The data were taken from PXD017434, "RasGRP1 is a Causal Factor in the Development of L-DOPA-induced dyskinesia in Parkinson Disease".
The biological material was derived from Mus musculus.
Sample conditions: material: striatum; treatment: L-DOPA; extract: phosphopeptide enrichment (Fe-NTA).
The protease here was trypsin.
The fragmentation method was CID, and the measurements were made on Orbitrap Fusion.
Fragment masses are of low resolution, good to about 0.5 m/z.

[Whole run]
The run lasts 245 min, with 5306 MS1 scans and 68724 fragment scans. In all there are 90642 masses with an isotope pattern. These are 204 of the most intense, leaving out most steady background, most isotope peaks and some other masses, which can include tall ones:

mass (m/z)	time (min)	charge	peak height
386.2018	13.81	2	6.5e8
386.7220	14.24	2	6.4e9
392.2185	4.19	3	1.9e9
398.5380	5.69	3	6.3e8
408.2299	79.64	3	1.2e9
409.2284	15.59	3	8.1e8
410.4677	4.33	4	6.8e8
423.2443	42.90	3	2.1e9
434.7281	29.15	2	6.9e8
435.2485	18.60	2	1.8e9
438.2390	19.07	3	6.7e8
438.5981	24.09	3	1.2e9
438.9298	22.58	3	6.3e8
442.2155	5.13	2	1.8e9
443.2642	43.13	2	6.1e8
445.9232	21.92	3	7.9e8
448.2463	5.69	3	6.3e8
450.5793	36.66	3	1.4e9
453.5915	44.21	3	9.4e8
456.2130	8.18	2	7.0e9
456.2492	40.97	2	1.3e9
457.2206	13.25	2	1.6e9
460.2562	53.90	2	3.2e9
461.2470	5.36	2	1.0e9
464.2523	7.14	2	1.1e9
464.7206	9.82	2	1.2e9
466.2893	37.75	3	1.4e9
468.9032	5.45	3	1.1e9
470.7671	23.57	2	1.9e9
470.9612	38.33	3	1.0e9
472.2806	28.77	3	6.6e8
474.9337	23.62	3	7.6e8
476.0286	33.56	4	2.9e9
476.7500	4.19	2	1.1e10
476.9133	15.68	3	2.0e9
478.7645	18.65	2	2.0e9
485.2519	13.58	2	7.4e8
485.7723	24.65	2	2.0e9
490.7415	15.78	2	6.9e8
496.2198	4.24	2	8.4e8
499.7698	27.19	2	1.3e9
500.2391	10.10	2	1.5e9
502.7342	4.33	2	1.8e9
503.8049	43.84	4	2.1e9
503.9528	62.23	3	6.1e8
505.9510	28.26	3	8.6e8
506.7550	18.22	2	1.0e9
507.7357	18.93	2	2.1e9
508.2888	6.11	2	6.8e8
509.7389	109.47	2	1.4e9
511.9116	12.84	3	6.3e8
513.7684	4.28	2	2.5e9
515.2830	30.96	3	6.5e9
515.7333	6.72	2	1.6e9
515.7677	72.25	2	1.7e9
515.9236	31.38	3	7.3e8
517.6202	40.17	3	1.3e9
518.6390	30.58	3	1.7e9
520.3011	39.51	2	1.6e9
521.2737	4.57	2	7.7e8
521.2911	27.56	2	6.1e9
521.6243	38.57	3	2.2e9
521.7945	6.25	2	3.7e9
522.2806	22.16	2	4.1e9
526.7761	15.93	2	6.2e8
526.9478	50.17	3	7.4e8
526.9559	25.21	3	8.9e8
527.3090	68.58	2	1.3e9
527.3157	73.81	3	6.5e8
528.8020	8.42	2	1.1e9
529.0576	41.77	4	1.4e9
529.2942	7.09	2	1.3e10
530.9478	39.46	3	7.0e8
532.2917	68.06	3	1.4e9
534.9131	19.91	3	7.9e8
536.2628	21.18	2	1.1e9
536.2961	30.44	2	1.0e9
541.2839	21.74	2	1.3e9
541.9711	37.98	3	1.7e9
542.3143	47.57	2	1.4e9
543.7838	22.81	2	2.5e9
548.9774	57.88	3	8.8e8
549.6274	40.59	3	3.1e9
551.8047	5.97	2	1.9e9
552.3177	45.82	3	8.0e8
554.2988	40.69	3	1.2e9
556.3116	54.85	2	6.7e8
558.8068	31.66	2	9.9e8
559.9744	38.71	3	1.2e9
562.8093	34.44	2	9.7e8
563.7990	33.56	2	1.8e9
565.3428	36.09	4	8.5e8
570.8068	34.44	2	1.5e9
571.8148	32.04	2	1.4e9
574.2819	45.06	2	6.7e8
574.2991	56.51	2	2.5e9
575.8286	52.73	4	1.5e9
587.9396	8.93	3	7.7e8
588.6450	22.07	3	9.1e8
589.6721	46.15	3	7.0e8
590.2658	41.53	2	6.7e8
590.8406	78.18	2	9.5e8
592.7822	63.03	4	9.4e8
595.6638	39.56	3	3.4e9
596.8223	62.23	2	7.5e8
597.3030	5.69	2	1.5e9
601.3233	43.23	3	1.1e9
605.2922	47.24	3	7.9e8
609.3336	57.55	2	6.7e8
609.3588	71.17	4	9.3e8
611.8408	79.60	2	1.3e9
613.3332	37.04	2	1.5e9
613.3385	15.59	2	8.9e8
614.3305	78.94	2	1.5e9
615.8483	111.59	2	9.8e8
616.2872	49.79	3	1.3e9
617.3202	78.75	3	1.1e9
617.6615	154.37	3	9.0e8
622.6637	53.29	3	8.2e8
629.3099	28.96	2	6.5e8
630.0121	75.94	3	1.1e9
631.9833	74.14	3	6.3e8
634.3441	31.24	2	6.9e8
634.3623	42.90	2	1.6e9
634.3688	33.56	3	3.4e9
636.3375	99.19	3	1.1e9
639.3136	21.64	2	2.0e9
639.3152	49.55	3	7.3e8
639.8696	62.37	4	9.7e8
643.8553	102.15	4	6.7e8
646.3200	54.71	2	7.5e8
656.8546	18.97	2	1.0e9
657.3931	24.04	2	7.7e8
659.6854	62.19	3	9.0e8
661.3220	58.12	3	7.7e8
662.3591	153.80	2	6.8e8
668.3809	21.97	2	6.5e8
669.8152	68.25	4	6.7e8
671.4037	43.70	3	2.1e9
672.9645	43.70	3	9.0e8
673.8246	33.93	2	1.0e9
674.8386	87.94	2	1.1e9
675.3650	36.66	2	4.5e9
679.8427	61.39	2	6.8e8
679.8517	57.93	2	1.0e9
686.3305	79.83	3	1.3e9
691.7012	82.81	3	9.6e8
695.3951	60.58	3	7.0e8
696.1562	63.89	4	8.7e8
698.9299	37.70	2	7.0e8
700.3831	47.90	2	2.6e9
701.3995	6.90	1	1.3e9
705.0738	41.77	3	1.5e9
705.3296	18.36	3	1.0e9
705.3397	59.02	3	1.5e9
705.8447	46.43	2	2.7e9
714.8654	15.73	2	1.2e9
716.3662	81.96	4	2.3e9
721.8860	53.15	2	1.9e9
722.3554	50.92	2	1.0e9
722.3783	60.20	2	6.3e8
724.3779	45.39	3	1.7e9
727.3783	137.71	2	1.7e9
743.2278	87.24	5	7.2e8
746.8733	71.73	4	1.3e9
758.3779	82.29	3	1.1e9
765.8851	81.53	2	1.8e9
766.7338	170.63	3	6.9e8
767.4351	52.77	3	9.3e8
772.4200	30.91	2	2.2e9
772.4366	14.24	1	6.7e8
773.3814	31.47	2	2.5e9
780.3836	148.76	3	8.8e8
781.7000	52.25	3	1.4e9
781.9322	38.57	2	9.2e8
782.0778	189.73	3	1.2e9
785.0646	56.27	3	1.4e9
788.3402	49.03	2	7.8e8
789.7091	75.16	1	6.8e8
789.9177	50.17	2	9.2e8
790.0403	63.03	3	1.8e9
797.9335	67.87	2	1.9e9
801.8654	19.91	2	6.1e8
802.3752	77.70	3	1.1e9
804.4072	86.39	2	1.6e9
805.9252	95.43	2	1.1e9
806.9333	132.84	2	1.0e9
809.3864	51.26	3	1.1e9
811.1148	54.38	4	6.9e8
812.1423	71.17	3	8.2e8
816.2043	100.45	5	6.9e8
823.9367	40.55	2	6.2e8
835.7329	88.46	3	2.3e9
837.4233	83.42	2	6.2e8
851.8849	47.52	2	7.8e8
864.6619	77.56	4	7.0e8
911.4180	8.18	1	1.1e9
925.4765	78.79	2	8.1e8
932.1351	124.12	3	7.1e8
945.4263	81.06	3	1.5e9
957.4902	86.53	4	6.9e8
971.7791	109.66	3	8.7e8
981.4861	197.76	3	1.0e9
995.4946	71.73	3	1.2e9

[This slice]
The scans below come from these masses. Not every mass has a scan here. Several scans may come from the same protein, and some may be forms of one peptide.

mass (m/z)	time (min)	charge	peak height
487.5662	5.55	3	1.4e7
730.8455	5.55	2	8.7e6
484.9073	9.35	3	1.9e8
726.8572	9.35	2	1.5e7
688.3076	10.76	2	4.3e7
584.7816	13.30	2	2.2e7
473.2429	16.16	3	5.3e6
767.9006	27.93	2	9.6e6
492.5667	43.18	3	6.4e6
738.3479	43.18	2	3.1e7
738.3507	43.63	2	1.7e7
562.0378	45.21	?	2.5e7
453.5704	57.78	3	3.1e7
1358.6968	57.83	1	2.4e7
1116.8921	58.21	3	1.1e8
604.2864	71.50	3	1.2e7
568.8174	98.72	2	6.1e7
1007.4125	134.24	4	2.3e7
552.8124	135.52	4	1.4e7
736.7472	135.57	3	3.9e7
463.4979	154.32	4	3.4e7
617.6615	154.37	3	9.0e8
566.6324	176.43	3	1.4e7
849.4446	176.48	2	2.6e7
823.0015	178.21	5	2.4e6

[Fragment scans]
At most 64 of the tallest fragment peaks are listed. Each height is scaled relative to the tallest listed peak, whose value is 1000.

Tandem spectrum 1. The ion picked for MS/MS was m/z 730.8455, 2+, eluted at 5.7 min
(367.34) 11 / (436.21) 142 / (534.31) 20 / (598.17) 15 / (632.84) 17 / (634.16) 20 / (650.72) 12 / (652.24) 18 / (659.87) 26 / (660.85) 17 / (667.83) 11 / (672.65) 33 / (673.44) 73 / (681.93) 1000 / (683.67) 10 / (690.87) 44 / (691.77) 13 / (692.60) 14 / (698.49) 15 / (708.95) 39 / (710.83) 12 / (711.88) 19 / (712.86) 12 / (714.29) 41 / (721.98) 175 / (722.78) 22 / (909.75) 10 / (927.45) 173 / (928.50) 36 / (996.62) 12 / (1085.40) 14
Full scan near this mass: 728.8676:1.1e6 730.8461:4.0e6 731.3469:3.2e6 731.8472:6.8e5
Proposed sequence: [+229.1629]-HS[+79.9663]PTPQQSNR - probable
From: Serine/arginine repetitive matrix protein 1 (Srrm1, Q52KI8)
Marked peaks:
681.93 precursor-H3PO4++
721.98 precursor-H2O++
927.45 y8
436.21 b2-H3PO4
714.29 b4-H2O
928.50 y8 13C

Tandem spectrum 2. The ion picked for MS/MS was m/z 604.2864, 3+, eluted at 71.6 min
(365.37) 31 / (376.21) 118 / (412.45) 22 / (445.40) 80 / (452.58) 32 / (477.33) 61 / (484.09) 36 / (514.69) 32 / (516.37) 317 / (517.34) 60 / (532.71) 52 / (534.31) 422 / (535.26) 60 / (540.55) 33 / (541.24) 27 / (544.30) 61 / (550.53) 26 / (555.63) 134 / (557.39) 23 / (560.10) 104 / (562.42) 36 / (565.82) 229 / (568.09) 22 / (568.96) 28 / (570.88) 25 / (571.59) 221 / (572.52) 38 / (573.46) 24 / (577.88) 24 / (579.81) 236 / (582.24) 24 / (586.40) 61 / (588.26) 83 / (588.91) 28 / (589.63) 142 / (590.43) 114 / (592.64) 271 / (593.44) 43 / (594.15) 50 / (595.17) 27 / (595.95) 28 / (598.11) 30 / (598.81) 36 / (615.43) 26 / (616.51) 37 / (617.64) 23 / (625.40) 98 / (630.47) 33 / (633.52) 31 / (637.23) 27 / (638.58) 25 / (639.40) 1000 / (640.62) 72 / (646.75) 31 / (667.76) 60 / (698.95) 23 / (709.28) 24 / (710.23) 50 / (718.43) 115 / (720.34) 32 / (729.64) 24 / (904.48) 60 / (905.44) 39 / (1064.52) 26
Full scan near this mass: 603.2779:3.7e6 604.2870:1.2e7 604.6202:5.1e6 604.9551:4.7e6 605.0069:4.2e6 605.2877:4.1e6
Proposed sequence: [+229.1629]-SQS[+79.9663]EYC[+57.0215]NVGTK[+229.1629] - favoured / [+229.1629]-S[+79.9663]QSEYC[+57.0215]NVGTK[+229.1629] - outside chance
From: WD repeat and FYVE domain-containing protein 3 (Wdfy3, Q6VNB8)
Marked peaks, assuming the first:
639.40 b8++
534.31 y3
516.37 y3-H2O
571.59 precursor-H3PO4+++
589.63 b7++
376.21 y1
718.43 b10++
445.40 b2 or y6-H2O++
477.33 y2
904.48 b5
535.26 y3 13C
905.44 b5 13C
633.52 y4
1064.52 b6
615.43 y4-H2O

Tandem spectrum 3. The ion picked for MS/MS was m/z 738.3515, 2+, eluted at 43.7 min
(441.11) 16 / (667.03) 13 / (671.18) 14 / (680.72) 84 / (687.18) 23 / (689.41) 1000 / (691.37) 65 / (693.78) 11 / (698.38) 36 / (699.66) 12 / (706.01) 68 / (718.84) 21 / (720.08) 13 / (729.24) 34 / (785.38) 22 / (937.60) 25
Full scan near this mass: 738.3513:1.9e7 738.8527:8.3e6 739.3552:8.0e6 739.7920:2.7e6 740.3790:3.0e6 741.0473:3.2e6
Proposed sequence: [+229.1629]-AAS[+79.9663]MDNNSK[+229.1629] - probable
From: Forkhead box protein O1 (Foxo1, Q9R1E0)
Marked peaks:
689.41 precursor-H3PO4++
691.37 y4
937.60 y6
687.18 b5-H3PO4
785.38 b5

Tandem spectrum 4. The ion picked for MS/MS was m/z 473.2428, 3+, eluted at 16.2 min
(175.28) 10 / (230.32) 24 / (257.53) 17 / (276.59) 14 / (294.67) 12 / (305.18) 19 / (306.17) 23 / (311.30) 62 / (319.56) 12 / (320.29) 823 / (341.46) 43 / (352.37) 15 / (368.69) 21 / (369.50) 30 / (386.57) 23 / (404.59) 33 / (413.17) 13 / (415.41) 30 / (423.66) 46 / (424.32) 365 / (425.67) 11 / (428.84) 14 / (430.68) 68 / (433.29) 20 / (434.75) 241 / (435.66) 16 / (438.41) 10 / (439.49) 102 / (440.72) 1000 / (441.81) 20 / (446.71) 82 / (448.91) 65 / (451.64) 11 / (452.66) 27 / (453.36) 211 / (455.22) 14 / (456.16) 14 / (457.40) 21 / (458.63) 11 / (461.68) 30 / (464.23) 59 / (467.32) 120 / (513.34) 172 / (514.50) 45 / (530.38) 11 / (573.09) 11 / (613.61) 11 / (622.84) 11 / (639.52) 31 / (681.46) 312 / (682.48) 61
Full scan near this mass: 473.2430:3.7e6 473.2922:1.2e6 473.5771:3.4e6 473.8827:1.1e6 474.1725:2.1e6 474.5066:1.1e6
Proposed sequence: [+229.1629]-RPSS[+79.9663]PAPGPSR - favoured / [+229.1629]-RPS[+79.9663]SPAPGPSR - outside chance
From: Histone H3-like centromeric protein A (Cenpa, O35216)
Marked peaks, assuming the first:
440.72 precursor-H3PO4+++
320.29 b4-H3PO4++
424.32 y8++
681.46 y7
453.36 b6++
513.34 y5
467.32 precursor-H2O+++
682.48 y7 13C
514.50 y5 13C
404.59 b6-H3PO4++
639.52 b4-H3PO4
452.66 b7-H3PO4++
368.69 b5-H3PO4++

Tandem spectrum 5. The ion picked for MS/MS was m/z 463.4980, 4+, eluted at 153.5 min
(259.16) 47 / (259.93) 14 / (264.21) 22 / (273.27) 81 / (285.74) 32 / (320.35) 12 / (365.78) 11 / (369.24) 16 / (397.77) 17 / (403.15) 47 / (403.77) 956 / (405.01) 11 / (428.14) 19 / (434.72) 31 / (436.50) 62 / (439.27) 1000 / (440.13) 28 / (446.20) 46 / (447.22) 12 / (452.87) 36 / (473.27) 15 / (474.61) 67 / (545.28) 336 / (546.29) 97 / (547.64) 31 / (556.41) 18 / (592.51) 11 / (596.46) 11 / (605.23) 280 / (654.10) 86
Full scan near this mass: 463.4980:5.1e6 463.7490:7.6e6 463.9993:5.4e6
Proposed sequence: [+229.1629]-ESVPDFPLS[+79.9663]PPK[+229.1629] - secure
From: Stathmin (Stmn1, P54227)
Marked peaks:
439.27 precursor-H3PO4++++
545.28 b3
605.23 y8++
546.29 b3 13C
654.10 y9++
273.27 b3++
446.20 b2
452.87 b6++
285.74 y3++
547.64 y7++
447.22 b2 13C

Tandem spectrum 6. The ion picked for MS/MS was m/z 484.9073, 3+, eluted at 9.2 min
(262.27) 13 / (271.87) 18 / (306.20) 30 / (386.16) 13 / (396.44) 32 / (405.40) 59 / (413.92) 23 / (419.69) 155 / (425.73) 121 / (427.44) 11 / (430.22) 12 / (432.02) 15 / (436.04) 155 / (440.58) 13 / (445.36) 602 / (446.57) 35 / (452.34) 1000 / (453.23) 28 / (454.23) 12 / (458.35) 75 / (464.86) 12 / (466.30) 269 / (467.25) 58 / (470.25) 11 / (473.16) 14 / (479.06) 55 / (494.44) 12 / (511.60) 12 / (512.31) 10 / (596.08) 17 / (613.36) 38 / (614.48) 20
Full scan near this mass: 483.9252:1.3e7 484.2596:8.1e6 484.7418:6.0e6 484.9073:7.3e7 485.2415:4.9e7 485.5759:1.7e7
Proposed sequence: [+229.1629]-RRS[+79.9663]PT[+79.9663]PPPR - probable
From: Serine/arginine repetitive matrix protein 1 (Srrm1, Q52KI8)
Marked peaks:
452.34 precursor-H3PO4+++
445.36 b5-H3PO4++
466.30 y4
467.25 y4 13C
479.06 precursor-H2O+++
306.20 b3-H3PO4++

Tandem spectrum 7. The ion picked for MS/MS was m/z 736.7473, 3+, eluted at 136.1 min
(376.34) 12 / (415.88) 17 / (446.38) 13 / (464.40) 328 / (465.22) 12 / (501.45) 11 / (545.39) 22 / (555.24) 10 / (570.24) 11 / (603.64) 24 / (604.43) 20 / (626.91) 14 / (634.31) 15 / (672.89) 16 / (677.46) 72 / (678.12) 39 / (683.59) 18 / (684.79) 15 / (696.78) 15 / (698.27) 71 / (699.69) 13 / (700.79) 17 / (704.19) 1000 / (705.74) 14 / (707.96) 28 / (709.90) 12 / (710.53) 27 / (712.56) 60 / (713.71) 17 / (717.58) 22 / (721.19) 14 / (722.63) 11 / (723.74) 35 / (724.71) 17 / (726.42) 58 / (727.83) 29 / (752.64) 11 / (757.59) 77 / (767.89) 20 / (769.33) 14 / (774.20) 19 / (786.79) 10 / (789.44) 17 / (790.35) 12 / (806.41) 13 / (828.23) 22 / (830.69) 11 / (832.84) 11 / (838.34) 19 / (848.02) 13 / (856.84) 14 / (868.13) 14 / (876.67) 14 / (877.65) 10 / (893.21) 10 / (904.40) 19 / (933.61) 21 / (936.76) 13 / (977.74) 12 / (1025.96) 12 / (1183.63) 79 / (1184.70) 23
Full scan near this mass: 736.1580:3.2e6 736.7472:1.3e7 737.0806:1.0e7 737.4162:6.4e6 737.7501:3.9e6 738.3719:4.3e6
Compared with scan 5, this peptide measures about 357.26 Da heavier. The peaks in common include that scan's b3. Moved by the same mass, divided by the ion's charge: that scan's y3++ to 464.40 (y4++ here), y7++ to 726.42 (y8++ here).
Proposed sequence: [+229.1629]-ESVPDFPLS[+79.9663]PPK[+229.1629]K[+229.1629] - secure
From: Stathmin (Stmn1, P54227)
Marked peaks:
704.19 precursor-H3PO4+++
464.40 y4++
1183.63 b9-H3PO4
757.59 b5
677.46 y8-H3PO4++
726.42 y8++
1184.70 b9-H3PO4 13C
717.58 y8-H2O++
545.39 b3

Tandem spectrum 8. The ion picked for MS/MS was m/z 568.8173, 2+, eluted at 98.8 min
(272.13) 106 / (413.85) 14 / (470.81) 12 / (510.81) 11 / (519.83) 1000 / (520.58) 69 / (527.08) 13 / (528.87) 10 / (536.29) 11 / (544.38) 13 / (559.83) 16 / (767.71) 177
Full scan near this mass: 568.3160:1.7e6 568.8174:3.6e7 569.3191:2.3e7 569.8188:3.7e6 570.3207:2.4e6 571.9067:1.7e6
Proposed sequence: none found

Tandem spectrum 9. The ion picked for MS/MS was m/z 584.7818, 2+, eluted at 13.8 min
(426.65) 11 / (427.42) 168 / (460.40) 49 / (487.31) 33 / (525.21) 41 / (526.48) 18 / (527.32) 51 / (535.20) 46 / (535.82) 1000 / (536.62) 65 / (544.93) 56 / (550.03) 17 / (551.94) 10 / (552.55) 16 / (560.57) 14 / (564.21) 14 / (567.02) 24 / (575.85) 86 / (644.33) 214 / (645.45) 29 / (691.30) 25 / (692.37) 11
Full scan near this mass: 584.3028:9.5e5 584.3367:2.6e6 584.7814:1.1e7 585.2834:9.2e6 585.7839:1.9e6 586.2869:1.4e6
Proposed sequence: [+229.1629]-QS[+79.9663]PSPSTR - outside chance
From: Serine/arginine repetitive matrix protein 1 (Srrm1, Q52KI8), if the peptide is right
Marked peaks:
535.82 precursor-H3PO4++
644.33 y6
427.42 b2-H3PO4
575.85 precursor-H2O++
460.40 y4
525.21 b2
645.45 y6 13C
691.30 b4-H2O

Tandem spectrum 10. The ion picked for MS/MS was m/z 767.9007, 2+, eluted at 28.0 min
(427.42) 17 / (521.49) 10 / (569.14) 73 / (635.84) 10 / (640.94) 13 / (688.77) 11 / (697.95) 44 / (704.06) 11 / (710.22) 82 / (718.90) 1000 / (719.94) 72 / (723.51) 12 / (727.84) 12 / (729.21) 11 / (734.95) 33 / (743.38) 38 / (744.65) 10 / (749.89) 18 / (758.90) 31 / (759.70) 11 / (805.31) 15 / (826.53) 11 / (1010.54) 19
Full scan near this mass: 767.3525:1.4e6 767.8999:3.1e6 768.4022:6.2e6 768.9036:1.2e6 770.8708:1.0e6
Proposed sequence: [+229.1629]-QS[+79.9663]PSPSTRPIR - favoured / [+229.1629]-QSPS[+79.9663]PSTRPIR - outside chance
From: Serine/arginine repetitive matrix protein 1 (Srrm1, Q52KI8)
Marked peaks, assuming the first:
718.90 precursor-H3PO4++
758.90 precursor-H2O++

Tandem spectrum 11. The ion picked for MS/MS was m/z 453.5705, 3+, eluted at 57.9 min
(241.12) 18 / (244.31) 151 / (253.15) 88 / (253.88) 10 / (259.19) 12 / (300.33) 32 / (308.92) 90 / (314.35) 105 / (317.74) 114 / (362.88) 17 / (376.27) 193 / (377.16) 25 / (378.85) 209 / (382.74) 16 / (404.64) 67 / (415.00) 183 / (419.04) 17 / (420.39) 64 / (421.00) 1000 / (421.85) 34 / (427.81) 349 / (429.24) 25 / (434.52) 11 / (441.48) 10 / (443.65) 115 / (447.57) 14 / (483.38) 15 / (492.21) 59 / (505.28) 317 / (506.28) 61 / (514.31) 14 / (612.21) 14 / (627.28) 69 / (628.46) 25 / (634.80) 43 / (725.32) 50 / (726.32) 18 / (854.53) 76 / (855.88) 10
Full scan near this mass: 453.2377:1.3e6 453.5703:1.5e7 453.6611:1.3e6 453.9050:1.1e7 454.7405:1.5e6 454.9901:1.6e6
Proposed sequence: [+229.1629]-T[+79.9663]NSLEEK[+229.1629] - probable / [+229.1629]-TNS[+79.9663]LEEK[+229.1629] - outside chance
From: Glutamate decarboxylase 1 (Gad1, P48318)
Marked peaks, assuming the first:
421.00 precursor-H3PO4+++
427.81 b5++
505.28 y2
378.85 b5-H3PO4++
376.27 y1
443.65 b6-H3PO4++
317.74 y3++
314.35 b4-H3PO4++
253.15 y2++
854.53 b5
627.28 b4-H3PO4
506.28 y2 13C
492.21 b6++
725.32 b4
628.46 b4-H3PO4 13C
377.16 y1 13C
726.32 b4 13C
514.31 b3-H3PO4

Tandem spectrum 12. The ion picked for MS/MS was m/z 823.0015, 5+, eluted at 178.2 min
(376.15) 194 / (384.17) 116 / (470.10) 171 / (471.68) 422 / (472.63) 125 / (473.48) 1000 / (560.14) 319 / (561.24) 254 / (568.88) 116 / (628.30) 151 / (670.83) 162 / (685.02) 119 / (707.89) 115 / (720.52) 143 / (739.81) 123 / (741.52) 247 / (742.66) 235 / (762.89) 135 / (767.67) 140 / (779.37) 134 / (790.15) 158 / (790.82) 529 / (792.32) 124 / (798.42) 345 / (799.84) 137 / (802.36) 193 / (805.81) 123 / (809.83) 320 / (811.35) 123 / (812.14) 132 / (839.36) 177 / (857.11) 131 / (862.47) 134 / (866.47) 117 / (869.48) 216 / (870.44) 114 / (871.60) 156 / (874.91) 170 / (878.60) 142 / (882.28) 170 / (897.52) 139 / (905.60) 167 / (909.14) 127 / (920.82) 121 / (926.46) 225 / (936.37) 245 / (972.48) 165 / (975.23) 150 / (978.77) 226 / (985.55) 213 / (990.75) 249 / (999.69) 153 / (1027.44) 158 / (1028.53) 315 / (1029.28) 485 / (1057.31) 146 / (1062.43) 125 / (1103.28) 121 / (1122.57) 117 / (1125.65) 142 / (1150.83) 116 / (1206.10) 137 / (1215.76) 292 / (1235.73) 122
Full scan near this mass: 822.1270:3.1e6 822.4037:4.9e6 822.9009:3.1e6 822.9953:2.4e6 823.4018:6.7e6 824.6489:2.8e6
Proposed sequence: [+42.0106]-AASEVAGLGAGTPSPSESSALC[+57.0215]ASK[+229.1629]SDES[+79.9663]LPDGLSPK[+229.1629] - outside chance / [+42.0106]-AASEVAGLGAGTPS[+79.9663]PSESSALC[+57.0215]ASK[+229.1629]SDESLPDGLSPK[+229.1629] - outside chance / [+42.0106]-AASEVAGLGAGTPSPSESSALC[+57.0215]ASK[+229.1629]S[+79.9663]DESLPDGLSPK[+229.1629] - outside chance / [+42.0106]-AASEVAGLGAGTPSPSESSALC[+57.0215]AS[+79.9663]K[+229.1629]SDESLPDGLSPK[+229.1629] - outside chance
From: RING finger protein 214 (Rnf214, Q8BFU3), if the peptide is right
Marked peaks, assuming the first:
473.48 y2
1029.28 y25+++
471.68 y7++
798.42 b9
560.14 y3
741.52 b8
926.46 b11
869.48 b10
376.15 y1
1027.44 b12
628.30 b7
870.44 b10 13C

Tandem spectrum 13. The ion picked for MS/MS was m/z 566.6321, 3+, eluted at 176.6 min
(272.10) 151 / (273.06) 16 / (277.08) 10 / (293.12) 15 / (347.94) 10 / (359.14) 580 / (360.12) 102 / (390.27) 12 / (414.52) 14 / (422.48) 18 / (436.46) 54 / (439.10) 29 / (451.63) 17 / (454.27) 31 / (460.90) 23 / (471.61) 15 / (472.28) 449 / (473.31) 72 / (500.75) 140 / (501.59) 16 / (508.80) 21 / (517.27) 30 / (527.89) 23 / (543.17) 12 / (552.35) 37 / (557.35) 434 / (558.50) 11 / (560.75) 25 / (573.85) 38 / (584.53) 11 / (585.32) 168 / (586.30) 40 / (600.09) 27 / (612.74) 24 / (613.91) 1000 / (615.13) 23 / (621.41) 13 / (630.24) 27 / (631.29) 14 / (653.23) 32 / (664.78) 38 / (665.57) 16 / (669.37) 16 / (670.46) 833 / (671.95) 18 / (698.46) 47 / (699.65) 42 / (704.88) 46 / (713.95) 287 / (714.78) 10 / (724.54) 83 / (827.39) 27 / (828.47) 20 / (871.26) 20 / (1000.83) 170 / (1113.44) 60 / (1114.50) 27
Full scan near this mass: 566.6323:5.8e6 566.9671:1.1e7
Proposed sequence: [+229.1629]-AS[+79.9663]GQAFELILSPR - secure
From: Stathmin (Stmn1, P54227)
Marked peaks:
613.91 b9++
670.46 b10++
359.14 y3
472.28 y4
557.35 b8++
713.95 b11++
585.32 y5
272.10 y2
500.75 b7++
360.12 y3 13C
473.31 y4 13C
1113.44 b8
698.46 y6
704.88 b11-H2O++
586.30 y5 13C
664.78 b11-H3PO4++
653.23 b4
454.27 y4-H2O
1114.50 b8 13C
827.39 y7

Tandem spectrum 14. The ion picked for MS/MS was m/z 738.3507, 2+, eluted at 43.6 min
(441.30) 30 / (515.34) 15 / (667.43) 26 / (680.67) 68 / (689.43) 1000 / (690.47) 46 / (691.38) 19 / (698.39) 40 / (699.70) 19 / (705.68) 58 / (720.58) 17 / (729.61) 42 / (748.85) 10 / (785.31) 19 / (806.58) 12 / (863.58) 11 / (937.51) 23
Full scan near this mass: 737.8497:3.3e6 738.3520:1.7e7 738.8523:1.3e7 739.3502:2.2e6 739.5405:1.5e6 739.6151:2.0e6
Proposed sequence: [+229.1629]-AAS[+79.9663]MDNNSK[+229.1629] - probable
From: Forkhead box protein O1 (Foxo1, Q9R1E0)
Marked peaks:
689.43 precursor-H3PO4++
729.61 precursor-H2O++
441.30 b3-H3PO4
937.51 y6
785.31 b5

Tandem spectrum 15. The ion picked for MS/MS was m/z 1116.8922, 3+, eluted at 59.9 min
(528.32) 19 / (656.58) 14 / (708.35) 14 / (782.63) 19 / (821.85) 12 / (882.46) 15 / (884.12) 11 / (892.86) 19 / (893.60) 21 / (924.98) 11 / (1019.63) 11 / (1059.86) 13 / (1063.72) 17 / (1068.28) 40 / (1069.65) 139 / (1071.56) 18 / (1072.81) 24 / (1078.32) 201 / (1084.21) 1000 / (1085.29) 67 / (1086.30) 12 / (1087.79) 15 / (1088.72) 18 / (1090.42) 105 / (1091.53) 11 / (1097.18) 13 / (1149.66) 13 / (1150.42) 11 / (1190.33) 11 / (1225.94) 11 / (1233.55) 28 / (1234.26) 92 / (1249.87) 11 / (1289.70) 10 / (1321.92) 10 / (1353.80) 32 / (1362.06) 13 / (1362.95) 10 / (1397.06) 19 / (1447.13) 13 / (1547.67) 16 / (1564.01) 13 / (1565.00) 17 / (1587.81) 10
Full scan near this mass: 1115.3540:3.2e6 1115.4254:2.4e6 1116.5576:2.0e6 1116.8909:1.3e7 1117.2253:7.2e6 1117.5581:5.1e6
Proposed sequence: [+229.1629]-YWEIEAS[+79.9663]EVMLSTRIGSGSFGTVYK[+229.1629] - uncertain
Marked peaks:
1084.21 precursor-H3PO4+++
1069.65 y8-H2O
1090.42 b7-H3PO4
1091.53 b7-H3PO4 13C

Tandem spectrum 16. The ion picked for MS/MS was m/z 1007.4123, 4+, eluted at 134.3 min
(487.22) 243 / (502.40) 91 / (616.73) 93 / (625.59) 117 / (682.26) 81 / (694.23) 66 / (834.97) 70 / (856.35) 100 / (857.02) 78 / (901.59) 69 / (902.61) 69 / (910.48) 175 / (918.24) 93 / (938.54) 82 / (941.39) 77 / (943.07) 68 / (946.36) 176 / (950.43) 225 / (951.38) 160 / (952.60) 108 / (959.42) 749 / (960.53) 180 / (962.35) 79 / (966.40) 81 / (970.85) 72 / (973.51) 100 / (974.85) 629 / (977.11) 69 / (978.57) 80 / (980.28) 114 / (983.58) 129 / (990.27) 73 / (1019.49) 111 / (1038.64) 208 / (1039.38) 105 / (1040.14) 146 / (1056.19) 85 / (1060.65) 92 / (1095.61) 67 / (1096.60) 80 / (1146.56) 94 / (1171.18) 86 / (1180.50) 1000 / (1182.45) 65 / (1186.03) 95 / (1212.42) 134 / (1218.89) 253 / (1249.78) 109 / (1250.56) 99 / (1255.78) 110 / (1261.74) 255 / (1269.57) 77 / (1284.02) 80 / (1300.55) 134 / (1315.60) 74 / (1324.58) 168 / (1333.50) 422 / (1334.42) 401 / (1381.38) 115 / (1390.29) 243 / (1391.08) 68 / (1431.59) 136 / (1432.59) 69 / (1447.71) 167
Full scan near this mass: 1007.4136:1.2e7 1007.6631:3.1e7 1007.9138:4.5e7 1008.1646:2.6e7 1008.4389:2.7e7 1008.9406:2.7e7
Proposed sequence: [+229.1629]-DLGHPVEEEDES[+79.9663]GDQEDDDDEIDDGDK[+229.1629]DQDI - probable
From: General vesicular transport factor p115 (Uso1, Q9Z1Z0)
Marked peaks:
959.42 b7-H2O
487.22 a3
1038.64 b16++
960.53 b7-H2O 13C
625.59 y9++
1019.49 y7
1249.78 y9
1284.02 b21-H3PO4++
962.35 y6

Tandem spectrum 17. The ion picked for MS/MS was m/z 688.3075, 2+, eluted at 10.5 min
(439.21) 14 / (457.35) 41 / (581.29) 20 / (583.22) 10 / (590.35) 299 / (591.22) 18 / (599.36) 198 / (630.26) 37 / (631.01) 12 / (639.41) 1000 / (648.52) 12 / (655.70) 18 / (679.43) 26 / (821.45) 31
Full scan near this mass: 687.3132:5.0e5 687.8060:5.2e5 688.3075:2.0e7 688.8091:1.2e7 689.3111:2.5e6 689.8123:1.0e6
Proposed sequence: [+229.1629]-RGAS[+79.9663]AS[+79.9663]PQGR - uncertain
From: Serine/arginine repetitive matrix protein 1 (Srrm1, Q52KI8), if the peptide is right
Marked peaks:
639.41 precursor-H3PO4++
457.35 y4
821.45 b6-H3PO4
679.43 precursor-H2O++
583.22 b4-H3PO4

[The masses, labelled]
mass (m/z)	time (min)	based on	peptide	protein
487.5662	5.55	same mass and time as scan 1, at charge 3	[+229.1629]-HS[+79.9663]PTPQQSNR	Srrm1
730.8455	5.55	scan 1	[+229.1629]-HS[+79.9663]PTPQQSNR	Srrm1
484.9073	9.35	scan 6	[+229.1629]-RRS[+79.9663]PT[+79.9663]PPPR	Srrm1
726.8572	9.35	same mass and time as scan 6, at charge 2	[+229.1629]-RRS[+79.9663]PT[+79.9663]PPPR	Srrm1
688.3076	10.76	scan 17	[+229.1629]-RGAS[+79.9663]AS[+79.9663]PQGR (uncertain)	Srrm1, if the peptide is right
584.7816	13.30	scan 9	[+229.1629]-QS[+79.9663]PSPSTR (only a guess)	Srrm1, if the peptide is right
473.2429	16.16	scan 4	[+229.1629]-RPSS[+79.9663]PAPGPSR (site uncertain)	Cenpa
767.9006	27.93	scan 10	[+229.1629]-QS[+79.9663]PSPSTRPIR (site uncertain)	Srrm1
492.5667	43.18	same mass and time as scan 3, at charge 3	[+229.1629]-AAS[+79.9663]MDNNSK[+229.1629]	Foxo1
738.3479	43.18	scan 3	[+229.1629]-AAS[+79.9663]MDNNSK[+229.1629]	Foxo1
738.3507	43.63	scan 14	[+229.1629]-AAS[+79.9663]MDNNSK[+229.1629]	Foxo1
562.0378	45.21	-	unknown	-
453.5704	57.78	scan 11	[+229.1629]-T[+79.9663]NSLEEK[+229.1629] (site uncertain)	Gad1
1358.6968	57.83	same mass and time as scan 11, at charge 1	[+229.1629]-T[+79.9663]NSLEEK[+229.1629] (site uncertain)	Gad1
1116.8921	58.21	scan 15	[+229.1629]-YWEIEAS[+79.9663]EVMLSTRIGSGSFGTVYK[+229.1629] (uncertain)	-
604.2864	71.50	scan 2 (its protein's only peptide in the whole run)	[+229.1629]-SQS[+79.9663]EYC[+57.0215]NVGTK[+229.1629] (site uncertain)	Wdfy3 (rests on one peptide)
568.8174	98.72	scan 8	unknown	-
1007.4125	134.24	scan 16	[+229.1629]-DLGHPVEEEDES[+79.9663]GDQEDDDDEIDDGDK[+229.1629]DQDI	Uso1
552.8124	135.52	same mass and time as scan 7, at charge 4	[+229.1629]-ESVPDFPLS[+79.9663]PPK[+229.1629]K[+229.1629]	Stmn1
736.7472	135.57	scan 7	[+229.1629]-ESVPDFPLS[+79.9663]PPK[+229.1629]K[+229.1629]	Stmn1
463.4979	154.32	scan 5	[+229.1629]-ESVPDFPLS[+79.9663]PPK[+229.1629]	Stmn1
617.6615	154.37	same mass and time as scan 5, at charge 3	[+229.1629]-ESVPDFPLS[+79.9663]PPK[+229.1629]	Stmn1
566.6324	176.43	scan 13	[+229.1629]-AS[+79.9663]GQAFELILSPR	Stmn1
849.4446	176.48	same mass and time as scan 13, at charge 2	[+229.1629]-AS[+79.9663]GQAFELILSPR	Stmn1
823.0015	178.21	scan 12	[+42.0106]-AASEVAGLGAGTPSPSESSALC[+57.0215]ASK[+229.1629]SDES[+79.9663]LPDGLSPK[+229.1629] (only a guess)	Rnf214, if the peptide is right

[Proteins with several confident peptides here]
- Scans 1, 6 and 10: 3 peptides of Serine/arginine repetitive matrix protein 1 (Srrm1, Q52KI8). These scans cover residues 411-420, 589-597 and 730-740 of its 946 residues. Scans 9 and 17 may belong here too.
- Scans 5, 7 and 13: 3 peptides of Stathmin (Stmn1, P54227). These scans cover residues 15-27 and 30-42 of its 149 residues.